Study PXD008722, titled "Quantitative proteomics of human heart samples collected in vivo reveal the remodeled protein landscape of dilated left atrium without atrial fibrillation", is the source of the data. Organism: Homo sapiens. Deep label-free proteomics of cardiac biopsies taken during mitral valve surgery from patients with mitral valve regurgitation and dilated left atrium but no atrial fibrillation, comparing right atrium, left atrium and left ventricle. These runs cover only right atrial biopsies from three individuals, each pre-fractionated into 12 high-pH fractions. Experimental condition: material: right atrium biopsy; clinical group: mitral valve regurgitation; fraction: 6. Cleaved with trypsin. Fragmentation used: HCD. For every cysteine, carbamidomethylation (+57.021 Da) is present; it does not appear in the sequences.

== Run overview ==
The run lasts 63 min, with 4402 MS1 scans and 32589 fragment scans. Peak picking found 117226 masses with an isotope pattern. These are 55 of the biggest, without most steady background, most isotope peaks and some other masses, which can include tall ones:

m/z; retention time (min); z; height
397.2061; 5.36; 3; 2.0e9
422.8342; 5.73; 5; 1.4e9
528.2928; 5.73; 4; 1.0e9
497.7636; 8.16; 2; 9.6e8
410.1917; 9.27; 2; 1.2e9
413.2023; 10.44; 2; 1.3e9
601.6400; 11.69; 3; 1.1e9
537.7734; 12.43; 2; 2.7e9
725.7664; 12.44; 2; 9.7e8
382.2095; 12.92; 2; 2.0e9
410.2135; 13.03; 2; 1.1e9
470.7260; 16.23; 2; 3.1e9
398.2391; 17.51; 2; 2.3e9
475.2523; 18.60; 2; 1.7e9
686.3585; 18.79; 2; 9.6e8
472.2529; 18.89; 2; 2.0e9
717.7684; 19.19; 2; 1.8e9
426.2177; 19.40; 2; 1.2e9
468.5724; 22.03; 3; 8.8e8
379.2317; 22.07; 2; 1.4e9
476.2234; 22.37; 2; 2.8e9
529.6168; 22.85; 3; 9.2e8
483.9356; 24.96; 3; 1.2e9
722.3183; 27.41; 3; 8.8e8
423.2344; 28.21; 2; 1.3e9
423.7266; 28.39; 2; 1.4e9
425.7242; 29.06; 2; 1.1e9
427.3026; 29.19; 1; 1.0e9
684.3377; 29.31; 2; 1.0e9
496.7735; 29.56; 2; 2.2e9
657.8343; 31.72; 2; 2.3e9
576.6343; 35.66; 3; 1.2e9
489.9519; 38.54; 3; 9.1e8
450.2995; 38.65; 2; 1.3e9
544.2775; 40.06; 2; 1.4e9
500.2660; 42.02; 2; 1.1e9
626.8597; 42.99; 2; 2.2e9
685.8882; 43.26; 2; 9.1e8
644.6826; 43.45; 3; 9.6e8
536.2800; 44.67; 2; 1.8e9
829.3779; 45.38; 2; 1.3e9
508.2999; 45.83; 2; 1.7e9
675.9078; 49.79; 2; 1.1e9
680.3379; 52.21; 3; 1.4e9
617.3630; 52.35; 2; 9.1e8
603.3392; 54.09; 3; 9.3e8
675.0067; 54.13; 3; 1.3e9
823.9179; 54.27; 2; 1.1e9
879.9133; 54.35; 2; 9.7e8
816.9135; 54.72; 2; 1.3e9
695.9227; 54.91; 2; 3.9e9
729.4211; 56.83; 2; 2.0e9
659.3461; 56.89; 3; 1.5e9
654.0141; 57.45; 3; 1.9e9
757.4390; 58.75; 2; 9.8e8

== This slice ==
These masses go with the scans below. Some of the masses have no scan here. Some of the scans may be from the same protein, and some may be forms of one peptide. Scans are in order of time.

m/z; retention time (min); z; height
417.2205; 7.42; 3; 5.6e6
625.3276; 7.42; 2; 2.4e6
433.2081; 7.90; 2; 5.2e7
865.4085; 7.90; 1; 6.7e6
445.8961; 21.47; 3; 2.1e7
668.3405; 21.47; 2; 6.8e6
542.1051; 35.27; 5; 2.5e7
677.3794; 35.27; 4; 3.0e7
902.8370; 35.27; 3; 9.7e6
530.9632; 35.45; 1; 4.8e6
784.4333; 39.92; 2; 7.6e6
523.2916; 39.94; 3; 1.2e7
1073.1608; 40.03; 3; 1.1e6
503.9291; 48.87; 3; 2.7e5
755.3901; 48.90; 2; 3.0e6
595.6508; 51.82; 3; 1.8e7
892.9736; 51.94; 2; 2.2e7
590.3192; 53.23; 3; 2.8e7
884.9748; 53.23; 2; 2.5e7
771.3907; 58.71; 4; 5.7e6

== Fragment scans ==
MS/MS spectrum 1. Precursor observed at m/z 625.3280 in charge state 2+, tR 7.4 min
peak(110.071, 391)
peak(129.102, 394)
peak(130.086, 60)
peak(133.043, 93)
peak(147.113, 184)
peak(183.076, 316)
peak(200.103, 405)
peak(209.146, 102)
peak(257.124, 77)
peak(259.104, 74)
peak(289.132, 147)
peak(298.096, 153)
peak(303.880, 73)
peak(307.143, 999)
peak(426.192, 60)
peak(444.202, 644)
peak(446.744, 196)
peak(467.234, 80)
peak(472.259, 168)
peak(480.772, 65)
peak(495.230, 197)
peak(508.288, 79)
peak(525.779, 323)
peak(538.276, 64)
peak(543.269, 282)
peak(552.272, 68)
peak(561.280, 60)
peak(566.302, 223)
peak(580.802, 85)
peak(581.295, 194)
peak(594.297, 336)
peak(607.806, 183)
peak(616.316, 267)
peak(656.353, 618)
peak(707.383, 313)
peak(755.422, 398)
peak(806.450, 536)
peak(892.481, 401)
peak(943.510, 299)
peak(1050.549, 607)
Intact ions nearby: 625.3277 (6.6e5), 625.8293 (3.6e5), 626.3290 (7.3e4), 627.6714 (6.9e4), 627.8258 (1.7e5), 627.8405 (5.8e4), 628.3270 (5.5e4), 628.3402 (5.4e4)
Interpreted peaks: {"y1 +K": 147.113, "y2 +C": 307.143, "y3 +H": 444.202, "y4 +V": 543.269, "y5 +L": 656.353, "y6 +V": 755.422, "y7 +H": 892.481, "y7 2+": 446.744, "y9 +GT": 1050.549, "y9 2+": 525.779, "b2 +AQ": 200.103, "b3 +G": 257.124, "b5 +TH": 495.230, "b6 +V": 594.297, "b7 +L": 707.383, "b8 +V": 806.450, "b9 +H": 943.510, "b9 2+": 472.259, "b10 2+ +C": 552.272, "y1-H2O": 129.102, "y1-NH3": 130.086, "y2-H2O": 289.132, "y3-H2O": 426.192, "y10-H2O 2+": 580.802, "y10-NH3 2+": 581.295, "b2-NH3": 183.076, "a5": 467.234, "a6": 566.302, "prec-H2O 2+": 616.316, "internal HC": 298.096, "Imm-H": 110.071, "Imm-C(cam)": 133.043}
Possible sequences: {"AQGTHVLVHCK": "99%"}

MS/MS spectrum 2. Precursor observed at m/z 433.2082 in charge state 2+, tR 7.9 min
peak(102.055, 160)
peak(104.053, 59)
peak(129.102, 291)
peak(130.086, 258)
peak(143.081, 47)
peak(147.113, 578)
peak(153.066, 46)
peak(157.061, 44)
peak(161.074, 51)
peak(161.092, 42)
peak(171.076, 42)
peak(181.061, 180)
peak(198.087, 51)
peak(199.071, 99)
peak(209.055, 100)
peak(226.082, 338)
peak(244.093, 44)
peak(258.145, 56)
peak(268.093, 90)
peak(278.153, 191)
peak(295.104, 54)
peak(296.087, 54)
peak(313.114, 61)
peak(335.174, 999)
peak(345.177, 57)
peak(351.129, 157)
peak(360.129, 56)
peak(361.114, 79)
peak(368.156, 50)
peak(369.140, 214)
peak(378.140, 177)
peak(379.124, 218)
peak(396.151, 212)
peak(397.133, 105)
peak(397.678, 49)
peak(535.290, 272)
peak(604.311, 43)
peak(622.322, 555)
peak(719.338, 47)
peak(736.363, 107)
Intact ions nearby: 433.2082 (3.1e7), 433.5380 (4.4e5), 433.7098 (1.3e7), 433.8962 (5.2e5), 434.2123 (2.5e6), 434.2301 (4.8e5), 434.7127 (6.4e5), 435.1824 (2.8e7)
Interpreted peaks: {"y1 +K": 147.113, "y2 +M": 278.153, "y3 +G": 335.174, "y5 +TV": 535.290, "y6 +S": 622.322, "y7 +N": 736.363, "b2 +EN": 244.093, "y1-H2O": 129.102, "y1-NH3": 130.086, "y6-H2O": 604.311, "y7-NH3": 719.338, "b2-H2O": 226.082, "b3-H2O": 313.114, "a1": 102.055, "internal TVG": 258.145, "internal STVG": 345.177, "Imm-M": 104.053}
Possible sequences: {"ENSTVGMK": "99%"}

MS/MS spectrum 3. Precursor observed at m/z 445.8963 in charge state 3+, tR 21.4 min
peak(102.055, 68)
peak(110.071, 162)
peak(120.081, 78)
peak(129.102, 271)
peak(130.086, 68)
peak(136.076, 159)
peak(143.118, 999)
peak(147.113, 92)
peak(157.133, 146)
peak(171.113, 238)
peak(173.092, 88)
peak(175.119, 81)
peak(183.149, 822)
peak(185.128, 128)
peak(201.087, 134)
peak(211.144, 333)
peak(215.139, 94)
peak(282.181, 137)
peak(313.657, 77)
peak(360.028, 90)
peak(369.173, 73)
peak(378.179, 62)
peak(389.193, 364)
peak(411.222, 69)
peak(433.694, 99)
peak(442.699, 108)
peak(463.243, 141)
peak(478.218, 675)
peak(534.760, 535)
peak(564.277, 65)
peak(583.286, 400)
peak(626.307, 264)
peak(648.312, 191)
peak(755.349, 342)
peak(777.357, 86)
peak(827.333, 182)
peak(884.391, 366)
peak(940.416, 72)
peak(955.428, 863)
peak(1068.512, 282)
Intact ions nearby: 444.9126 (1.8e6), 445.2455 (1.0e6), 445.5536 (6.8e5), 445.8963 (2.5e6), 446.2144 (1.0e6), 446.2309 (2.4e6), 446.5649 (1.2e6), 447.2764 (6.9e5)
Interpreted peaks: {"y1 +K": 147.113, "y3 +CR": 463.243, "y4 +Y": 626.307, "y4 2+": 313.657, "y5 +E": 755.349, "y5 2+": 378.179, "y6 +E": 884.391, "y6 2+": 442.699, "y7 +A": 955.428, "y7 2+": 478.218, "y8 +L": 1068.512, "y8 2+": 534.760, "y9 2+ +P": 583.286, "y9 3+": 389.193, "b2 +AV": 171.113, "y1-H2O": 129.102, "y1-NH3": 130.086, "y5-H2O 2+": 369.173, "y6-H2O 2+": 433.694, "a2": 143.118, "internal LA-CO": 157.133, "internal AE-CO": 173.092, "internal PL-CO": 183.149, "internal LA": 185.128, "internal AE": 201.087, "internal PL": 211.144, "internal PLA": 282.181, "internal PLAE": 411.222, "Imm-E": 102.055, "Imm-Y": 136.076}
Possible sequences: {"AVPLAEEYCRK": "99%"}

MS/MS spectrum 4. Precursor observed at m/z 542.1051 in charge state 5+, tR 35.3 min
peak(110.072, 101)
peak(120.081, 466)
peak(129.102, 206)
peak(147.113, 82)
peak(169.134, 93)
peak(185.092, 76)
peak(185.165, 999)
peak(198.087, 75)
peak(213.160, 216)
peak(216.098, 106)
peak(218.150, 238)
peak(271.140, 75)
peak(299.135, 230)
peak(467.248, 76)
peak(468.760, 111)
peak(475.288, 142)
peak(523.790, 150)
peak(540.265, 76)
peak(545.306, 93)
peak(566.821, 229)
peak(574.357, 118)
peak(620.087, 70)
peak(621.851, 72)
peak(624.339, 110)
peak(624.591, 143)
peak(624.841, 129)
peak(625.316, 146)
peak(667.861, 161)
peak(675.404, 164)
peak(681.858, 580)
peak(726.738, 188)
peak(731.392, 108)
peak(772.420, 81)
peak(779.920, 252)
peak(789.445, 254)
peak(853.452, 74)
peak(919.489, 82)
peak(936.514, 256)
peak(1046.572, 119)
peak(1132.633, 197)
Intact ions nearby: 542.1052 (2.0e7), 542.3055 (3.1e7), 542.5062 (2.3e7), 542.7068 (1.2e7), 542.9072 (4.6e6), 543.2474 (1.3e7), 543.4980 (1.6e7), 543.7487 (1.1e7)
Interpreted peaks: {"y1 +K": 147.113, "y2 +A": 218.150, "y4 +KE": 475.288, "y5 +V": 574.357, "y6 +T": 675.404, "y7 +N": 789.445, "y8 +F": 936.514, "y8 2+": 468.760, "y10 +PV": 1132.633, "y10 2+": 566.821, "y21 3+": 726.738, "b2 +LV": 213.160, "b16 2+": 731.392, "y1-H2O": 129.102, "y7-NH3": 772.420, "y8-NH3": 919.489, "a2": 185.165, "internal NT-H2O": 198.087, "internal NT": 216.098, "Imm-H": 110.072, "Imm-F": 120.081}
Possible sequences: {"LVGGTTPGKGGQTHLGLPVFNTVKEAK": "90%"}

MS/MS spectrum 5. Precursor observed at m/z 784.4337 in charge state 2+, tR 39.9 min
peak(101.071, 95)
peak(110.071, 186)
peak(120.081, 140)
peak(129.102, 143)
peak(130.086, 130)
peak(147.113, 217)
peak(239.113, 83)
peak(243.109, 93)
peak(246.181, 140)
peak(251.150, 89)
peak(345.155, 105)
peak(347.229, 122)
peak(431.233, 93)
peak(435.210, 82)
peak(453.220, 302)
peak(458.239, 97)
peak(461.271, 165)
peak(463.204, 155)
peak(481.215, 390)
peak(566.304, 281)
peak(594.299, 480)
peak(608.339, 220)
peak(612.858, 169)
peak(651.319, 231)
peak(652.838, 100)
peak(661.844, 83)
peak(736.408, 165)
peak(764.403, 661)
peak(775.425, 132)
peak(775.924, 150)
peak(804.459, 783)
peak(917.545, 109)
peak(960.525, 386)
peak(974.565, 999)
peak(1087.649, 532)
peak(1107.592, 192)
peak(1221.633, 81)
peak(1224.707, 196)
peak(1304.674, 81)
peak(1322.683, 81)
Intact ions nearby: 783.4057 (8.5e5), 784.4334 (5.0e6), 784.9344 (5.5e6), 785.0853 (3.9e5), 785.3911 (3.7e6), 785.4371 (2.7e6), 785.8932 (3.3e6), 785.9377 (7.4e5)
Interpreted peaks: {"y1 +K": 147.113, "y2 +V": 246.181, "y3 +T": 347.229, "y4 +N": 461.271, "y5 +F": 608.339, "y7 +PV": 804.459, "y8 +L": 917.545, "y9 +G": 974.565, "y10 +L": 1087.649, "y11 +H": 1224.707, "y11 2+": 612.858, "b3 +GGQ": 243.109, "b5 +TH": 481.215, "b6 +L": 594.299, "b7 +G": 651.319, "b8 +L": 764.403, "b9 2+ +P": 431.233, "b10 +V": 960.525, "b11 +F": 1107.592, "b12 +N": 1221.633, "b13 +T": 1322.683, "b13 2+": 661.844, "y1-H2O": 129.102, "y1-NH3": 130.086, "b5-H2O": 463.204, "b13-H2O": 1304.674, "b13-H2O 2+": 652.838, "a5": 453.220, "a6": 566.304, "a8": 736.408, "prec-H2O 2+": 775.425, "prec-NH3 2+": 775.924, "internal TH": 239.113, "internal HL": 251.150, "internal PVFN": 458.239, "Imm-Q": 101.071, "Imm-H": 110.071, "Imm-F": 120.081}
Possible sequences: {"GGQTHLGLPVFNTVK": "99%"}

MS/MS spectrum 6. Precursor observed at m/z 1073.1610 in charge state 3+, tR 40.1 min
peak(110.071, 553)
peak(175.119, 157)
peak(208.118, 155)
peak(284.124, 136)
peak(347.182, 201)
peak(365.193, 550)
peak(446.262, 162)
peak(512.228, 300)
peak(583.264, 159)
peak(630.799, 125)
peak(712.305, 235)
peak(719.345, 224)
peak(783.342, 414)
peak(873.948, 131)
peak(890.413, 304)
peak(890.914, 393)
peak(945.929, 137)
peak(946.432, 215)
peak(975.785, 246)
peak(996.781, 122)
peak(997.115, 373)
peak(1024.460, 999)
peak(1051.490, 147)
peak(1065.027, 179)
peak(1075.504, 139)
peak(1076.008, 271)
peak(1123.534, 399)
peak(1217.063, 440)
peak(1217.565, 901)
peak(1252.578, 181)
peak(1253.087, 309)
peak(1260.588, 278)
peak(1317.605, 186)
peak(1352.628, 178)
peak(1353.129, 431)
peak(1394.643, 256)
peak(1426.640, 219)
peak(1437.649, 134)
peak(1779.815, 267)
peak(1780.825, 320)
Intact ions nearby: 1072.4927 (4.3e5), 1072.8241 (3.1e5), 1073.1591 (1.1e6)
Interpreted peaks: {"y1 +R": 175.119, "y9": 1024.460, "y10 +V": 1123.534, "y11 +H": 1260.588, "y11 2+": 630.799, "y16": 1779.815, "y16 2+": 890.413, "y19 2+ +LEQ": 1075.504, "y22 2+ +PAD": 1217.063, "y23 2+ +A": 1252.578, "y25 2+ +AE": 1352.628, "y27 3+ +HM(ox)": 996.781, "b3 +NLH": 365.193, "b4 +M(ox)": 512.228, "b5 +A": 583.264, "b6 +E": 712.305, "b7 +A": 783.342, "y17-NH3 2+": 945.929, "b3-H2O": 347.182, "b7-CH4SO": 719.345, "internal PAD": 284.124, "Imm-H": 110.071, "y16 2+ M+1": 890.914, "y17-NH3 2+ M+1": 946.432, "y27 3+ M+1": 997.115, "y19 2+ M+1": 1076.008, "y22 2+ M+1": 1217.565, "y23 2+ M+1": 1253.087, "y25 2+ M+1": 1353.129, "y16 M+1": 1780.825}
Possible sequences: {"NLHM(ox)AEAPADLEQPTSSFHVGTCFANAQR at M+2": "90%"}

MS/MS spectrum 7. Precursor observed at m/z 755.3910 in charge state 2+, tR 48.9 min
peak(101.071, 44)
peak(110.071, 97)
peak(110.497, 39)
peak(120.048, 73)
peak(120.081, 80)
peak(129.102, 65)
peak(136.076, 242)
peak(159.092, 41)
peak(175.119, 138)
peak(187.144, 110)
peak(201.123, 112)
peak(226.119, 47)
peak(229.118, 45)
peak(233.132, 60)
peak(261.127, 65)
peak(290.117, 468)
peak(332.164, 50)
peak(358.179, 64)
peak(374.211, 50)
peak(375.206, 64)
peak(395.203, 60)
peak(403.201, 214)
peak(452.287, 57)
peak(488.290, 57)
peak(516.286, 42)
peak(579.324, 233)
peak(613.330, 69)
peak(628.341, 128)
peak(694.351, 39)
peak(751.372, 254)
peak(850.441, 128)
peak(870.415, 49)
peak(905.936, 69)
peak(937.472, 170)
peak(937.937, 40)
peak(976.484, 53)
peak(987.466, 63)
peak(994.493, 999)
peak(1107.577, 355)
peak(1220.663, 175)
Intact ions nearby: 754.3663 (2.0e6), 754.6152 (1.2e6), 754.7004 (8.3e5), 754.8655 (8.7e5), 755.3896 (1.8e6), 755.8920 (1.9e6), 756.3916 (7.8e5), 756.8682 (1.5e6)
Interpreted peaks: {"y1 +R": 175.119, "y3 +GY": 395.203, "y5 +AL": 579.324, "y6 +D": 694.351, "y7 +G": 751.372, "y8 +V": 850.441, "y9 +S": 937.472, "y10 +G": 994.493, "y11 +L": 1107.577, "y12 +L": 1220.663, "b3 +AAM(ox)": 290.117, "b4 +L": 403.201, "b5 +L": 516.286, "y10-H2O": 976.484, "b3-CH4SO": 226.119, "b5-CH4SO": 452.287, "a4": 375.206, "a5": 488.290, "internal M(ox)L-CO": 233.132, "internal M(ox)L": 261.127, "internal AM(ox)L": 332.164, "internal M(ox)LL": 374.211, "Imm-Y": 136.076}
Possible sequences: {"AAM(ox)LLGSVGDALGYR": "99%"}

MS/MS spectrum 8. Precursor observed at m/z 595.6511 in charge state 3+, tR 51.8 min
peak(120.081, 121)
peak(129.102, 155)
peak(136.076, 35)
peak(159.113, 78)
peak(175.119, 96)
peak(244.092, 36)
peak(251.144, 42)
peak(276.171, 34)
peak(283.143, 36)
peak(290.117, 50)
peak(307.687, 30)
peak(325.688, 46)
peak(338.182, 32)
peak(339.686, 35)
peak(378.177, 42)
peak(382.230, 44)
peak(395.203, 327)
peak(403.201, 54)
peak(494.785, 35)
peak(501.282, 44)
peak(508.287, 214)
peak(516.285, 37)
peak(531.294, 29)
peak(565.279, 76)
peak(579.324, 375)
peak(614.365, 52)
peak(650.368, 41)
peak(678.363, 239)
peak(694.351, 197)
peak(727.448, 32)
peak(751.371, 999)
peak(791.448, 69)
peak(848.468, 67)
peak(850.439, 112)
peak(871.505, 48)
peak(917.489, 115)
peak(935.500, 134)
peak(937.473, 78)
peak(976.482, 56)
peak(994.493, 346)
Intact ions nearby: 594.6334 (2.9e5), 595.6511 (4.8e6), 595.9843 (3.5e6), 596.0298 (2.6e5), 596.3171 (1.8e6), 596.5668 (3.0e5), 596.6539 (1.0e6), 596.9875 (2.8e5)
Relative to scan 7, the neutral mass is about 275.16 Da heavier. The peaks in common include scan 7's y1, y3, y5, y6, y7, y8, y9 and y10. Shifted by that mass: scan 7's b3 to 565.279 (b5 here), b4 to 678.363 (b6 here), b5 to 791.448 (b7 here).
Interpreted peaks: {"y1 +R": 175.119, "y2 +Y": 338.182, "y3 +G": 395.203, "y4 +L": 508.287, "y5 +A": 579.324, "y6 +D": 694.351, "y7 +G": 751.371, "y8 +V": 850.439, "y9 +S": 937.473, "y10 +G": 994.493, "b2 +FK": 276.171, "b5 +AAM(ox)": 565.279, "b5 2+": 283.143, "b6 +L": 678.363, "b6 2+": 339.686, "b7 +L": 791.448, "b8 +G": 848.468, "b9 +S": 935.500, "y3-NH3": 378.177, "y10-H2O": 976.482, "b5-CH4SO": 501.282, "b6-CH4SO": 614.365, "b7-CH4SO": 727.448, "b9-CH4SO": 871.505, "b9-H2O": 917.489, "a6": 650.368, "internal GDA": 244.092, "internal AAM(ox)": 290.117, "internal AAM(ox)L": 403.201, "Imm-F": 120.081, "Imm-Y": 136.076}
Possible sequences: {"FKAAM(ox)LLGSVGDALGYR": "98%"}

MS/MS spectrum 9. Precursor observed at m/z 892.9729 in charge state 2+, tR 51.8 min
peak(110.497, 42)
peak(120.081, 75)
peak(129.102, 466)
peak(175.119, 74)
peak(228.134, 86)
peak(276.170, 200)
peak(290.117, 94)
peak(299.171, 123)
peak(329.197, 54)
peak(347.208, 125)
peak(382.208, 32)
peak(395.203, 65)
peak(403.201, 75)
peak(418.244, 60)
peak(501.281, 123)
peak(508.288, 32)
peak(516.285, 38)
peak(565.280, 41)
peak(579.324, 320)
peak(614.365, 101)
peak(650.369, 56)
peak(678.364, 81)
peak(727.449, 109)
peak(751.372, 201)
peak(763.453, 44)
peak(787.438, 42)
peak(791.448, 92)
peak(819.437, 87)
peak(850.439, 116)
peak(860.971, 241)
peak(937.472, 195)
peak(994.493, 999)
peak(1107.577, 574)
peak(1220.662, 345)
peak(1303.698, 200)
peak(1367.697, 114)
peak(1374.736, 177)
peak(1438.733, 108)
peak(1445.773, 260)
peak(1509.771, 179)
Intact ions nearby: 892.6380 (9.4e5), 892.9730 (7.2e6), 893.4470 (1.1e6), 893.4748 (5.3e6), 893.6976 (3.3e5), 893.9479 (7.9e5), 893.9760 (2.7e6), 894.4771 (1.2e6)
Same neutral mass as scan 8, in a different charge state and at about the same time. The peaks in common include scan 8's y1, y3, y4, y5, y7, y8, y9 and y10.
Interpreted peaks: {"y1 +R": 175.119, "y3 +GY": 395.203, "y4 +L": 508.288, "y5 +A": 579.324, "y7 +GD": 751.372, "y8 +V": 850.439, "y9 +S": 937.472, "y10 +G": 994.493, "y11 +L": 1107.577, "y12 +L": 1220.662, "y13 +M(ox)": 1367.697, "y14 +A": 1438.733, "y15 +A": 1509.771, "y16 2+ +K": 819.437, "b2 +FK": 276.170, "b3 +A": 347.208, "b4 +A": 418.244, "b5 +M(ox)": 565.280, "b6 +L": 678.364, "b7 +L": 791.448, "y13-CH4SO": 1303.698, "y14-CH4SO": 1374.736, "y15-CH4SO": 1445.773, "y16-CH4SO 2+": 787.438, "b3-H2O": 329.197, "b5-CH4SO": 501.281, "b6-CH4SO": 614.365, "b7-CH4SO": 727.449, "a6": 650.369, "a7": 763.453, "prec-CH4SO 2+": 860.971, "internal AAM(ox)": 290.117, "internal AAM(ox)L": 403.201, "Imm-F": 120.081}
Possible sequences: {"FKAAM(ox)LLGSVGDALGYR": "99%"}

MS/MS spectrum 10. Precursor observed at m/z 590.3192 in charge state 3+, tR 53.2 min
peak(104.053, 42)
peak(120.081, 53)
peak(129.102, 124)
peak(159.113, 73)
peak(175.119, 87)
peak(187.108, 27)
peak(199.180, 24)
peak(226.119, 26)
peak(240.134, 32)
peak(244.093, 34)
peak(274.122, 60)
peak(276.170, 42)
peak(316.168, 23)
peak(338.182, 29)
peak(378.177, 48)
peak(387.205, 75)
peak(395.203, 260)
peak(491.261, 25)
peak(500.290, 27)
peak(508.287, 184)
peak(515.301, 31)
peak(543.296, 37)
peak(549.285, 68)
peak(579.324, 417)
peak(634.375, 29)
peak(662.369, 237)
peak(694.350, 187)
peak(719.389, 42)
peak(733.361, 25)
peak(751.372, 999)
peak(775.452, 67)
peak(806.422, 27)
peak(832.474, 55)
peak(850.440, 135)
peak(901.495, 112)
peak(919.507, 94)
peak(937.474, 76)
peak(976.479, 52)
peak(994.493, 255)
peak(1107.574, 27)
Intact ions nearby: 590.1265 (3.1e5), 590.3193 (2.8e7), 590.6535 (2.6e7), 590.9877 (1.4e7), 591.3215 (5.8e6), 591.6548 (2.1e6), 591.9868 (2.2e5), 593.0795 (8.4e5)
Against scan 9, this peptide measures about 16.00 Da lighter. The peaks in common include that scan's y3, y4, y5, y7, y8, y9, y10 and y11. Shifted by that mass: that scan's b5 to 549.285, b6 to 662.369, b7 to 775.452.
Interpreted peaks: {"y1 +R": 175.119, "y2 +Y": 338.182, "y3 +G": 395.203, "y4 +L": 508.287, "y5 +A": 579.324, "y6 +D": 694.350, "y7 +G": 751.372, "y8 +V": 850.440, "y9 +S": 937.474, "y10 +G": 994.493, "y11 +L": 1107.574, "b2 +FK": 276.170, "b5 +AAM": 549.285, "b6 +L": 662.369, "b7 +L": 775.452, "b8 +G": 832.474, "b9 +S": 919.507, "y3-NH3": 378.177, "y4-NH3": 491.261, "y7-H2O": 733.361, "y10-H2O": 976.479, "b9-H2O": 901.495, "a6": 634.375, "internal SV-CO": 159.113, "internal SV": 187.108, "internal GDA": 244.093, "internal AAM": 274.122, "internal AML": 316.168, "internal AAML": 387.205, "Imm-M": 104.053, "Imm-F": 120.081}
Possible sequences: {"FKAAMLLGSVGDALGYR": "98%"}

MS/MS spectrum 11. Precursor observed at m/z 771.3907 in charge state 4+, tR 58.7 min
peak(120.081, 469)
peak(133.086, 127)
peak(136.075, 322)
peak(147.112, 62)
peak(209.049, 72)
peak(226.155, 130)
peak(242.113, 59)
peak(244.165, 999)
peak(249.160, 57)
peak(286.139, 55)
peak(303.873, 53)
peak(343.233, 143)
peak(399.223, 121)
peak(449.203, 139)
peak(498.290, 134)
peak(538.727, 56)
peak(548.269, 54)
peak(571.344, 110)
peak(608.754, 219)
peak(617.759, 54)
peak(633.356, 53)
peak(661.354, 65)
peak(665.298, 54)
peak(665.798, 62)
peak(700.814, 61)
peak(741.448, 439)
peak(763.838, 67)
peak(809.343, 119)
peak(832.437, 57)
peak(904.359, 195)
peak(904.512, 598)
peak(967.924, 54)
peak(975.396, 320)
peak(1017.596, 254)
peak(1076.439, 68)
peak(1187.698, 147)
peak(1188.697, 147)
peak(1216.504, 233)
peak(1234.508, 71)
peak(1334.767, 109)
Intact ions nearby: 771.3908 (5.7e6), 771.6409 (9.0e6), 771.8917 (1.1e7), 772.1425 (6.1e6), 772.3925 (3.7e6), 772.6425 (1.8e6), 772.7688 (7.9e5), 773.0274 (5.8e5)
Interpreted peaks: {"y1 +K": 147.112, "y2 +P": 244.165, "y3 +V": 343.233, "y5 +DL": 571.344, "y7 +GL": 741.448, "y8 +Y": 904.512, "y9 +L": 1017.596, "y11 +GL": 1187.698, "y12 +F": 1334.767, "b9": 904.359, "b10 +A": 975.396, "b11 +T": 1076.439, "b11 2+": 538.727, "b13 +GT": 1234.508, "b13 2+": 617.759, "y2-H2O": 226.155, "b13-H2O": 1216.504, "b13-H2O 2+": 608.754, "b14-H2O 2+": 665.298, "b15-H2O 2+": 700.814, "b17-H2O 2+": 809.343, "b20-H2O 2+": 967.924, "internal GLD": 286.139, "internal GLDL": 399.223, "internal YGLD": 449.203, "Imm-F": 120.081, "Imm-Y": 136.075, "b14-H2O 2+ M+1": 665.798, "y11 M+1": 1188.697}
Possible sequences: {"AM(ox)FHGGESAATGTIAGCLFGLLYGLDLVPK": "90%"}

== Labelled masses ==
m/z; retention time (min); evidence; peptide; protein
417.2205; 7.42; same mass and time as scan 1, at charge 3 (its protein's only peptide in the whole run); AQGTHVLVHCK; SSH3 (rests on one peptide)
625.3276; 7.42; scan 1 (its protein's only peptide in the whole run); AQGTHVLVHCK; SSH3 (rests on one peptide)
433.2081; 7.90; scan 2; ENSTVGMK; ADPRHL1
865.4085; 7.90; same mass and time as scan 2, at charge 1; ENSTVGMK; ADPRHL1
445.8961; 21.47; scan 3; AVPLAEEYCRK; ADPRHL1
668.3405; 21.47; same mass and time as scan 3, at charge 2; AVPLAEEYCRK; ADPRHL1
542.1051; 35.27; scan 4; LVGGTTPGKGGQTHLGLPVFNTVKEAK; SUCLG1
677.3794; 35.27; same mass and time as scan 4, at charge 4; LVGGTTPGKGGQTHLGLPVFNTVKEAK; SUCLG1
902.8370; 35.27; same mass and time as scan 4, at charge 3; LVGGTTPGKGGQTHLGLPVFNTVKEAK; SUCLG1
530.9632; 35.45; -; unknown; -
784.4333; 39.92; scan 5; GGQTHLGLPVFNTVK; SUCLG1
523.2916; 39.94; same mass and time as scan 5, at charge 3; GGQTHLGLPVFNTVK; SUCLG1
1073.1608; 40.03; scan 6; NLHM(ox)AEAPADLEQPTSSFHVGTCFANAQR at M+2; LAMA2
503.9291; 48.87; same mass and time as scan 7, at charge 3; AAM(ox)LLGSVGDALGYR; ADPRHL1
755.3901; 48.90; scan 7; AAM(ox)LLGSVGDALGYR; ADPRHL1
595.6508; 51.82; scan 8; FKAAM(ox)LLGSVGDALGYR; ADPRHL1
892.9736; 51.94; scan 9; FKAAM(ox)LLGSVGDALGYR; ADPRHL1
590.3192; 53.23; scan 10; FKAAMLLGSVGDALGYR; ADPRHL1
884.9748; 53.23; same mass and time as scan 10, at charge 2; FKAAMLLGSVGDALGYR; ADPRHL1
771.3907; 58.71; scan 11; AM(ox)FHGGESAATGTIAGCLFGLLYGLDLVPK; ADPRHL1

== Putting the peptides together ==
- Scans 2, 3, 7, 8, 9, 10 and 11: 5 peptides of Inactive ADP-ribosyltransferase ARH2 (ADPRHL1, Q8NDY3). These scans cover residues 4-20, 25-32, 199-209 and 298-327 of its 354 residues.
- Scans 4 and 5: 2 peptides of Succinate--CoA ligase [ADP/GDP-forming] subunit alpha, mitochondrial (SUCLG1, P53597). These scans cover residues 82-108 of its 346 residues.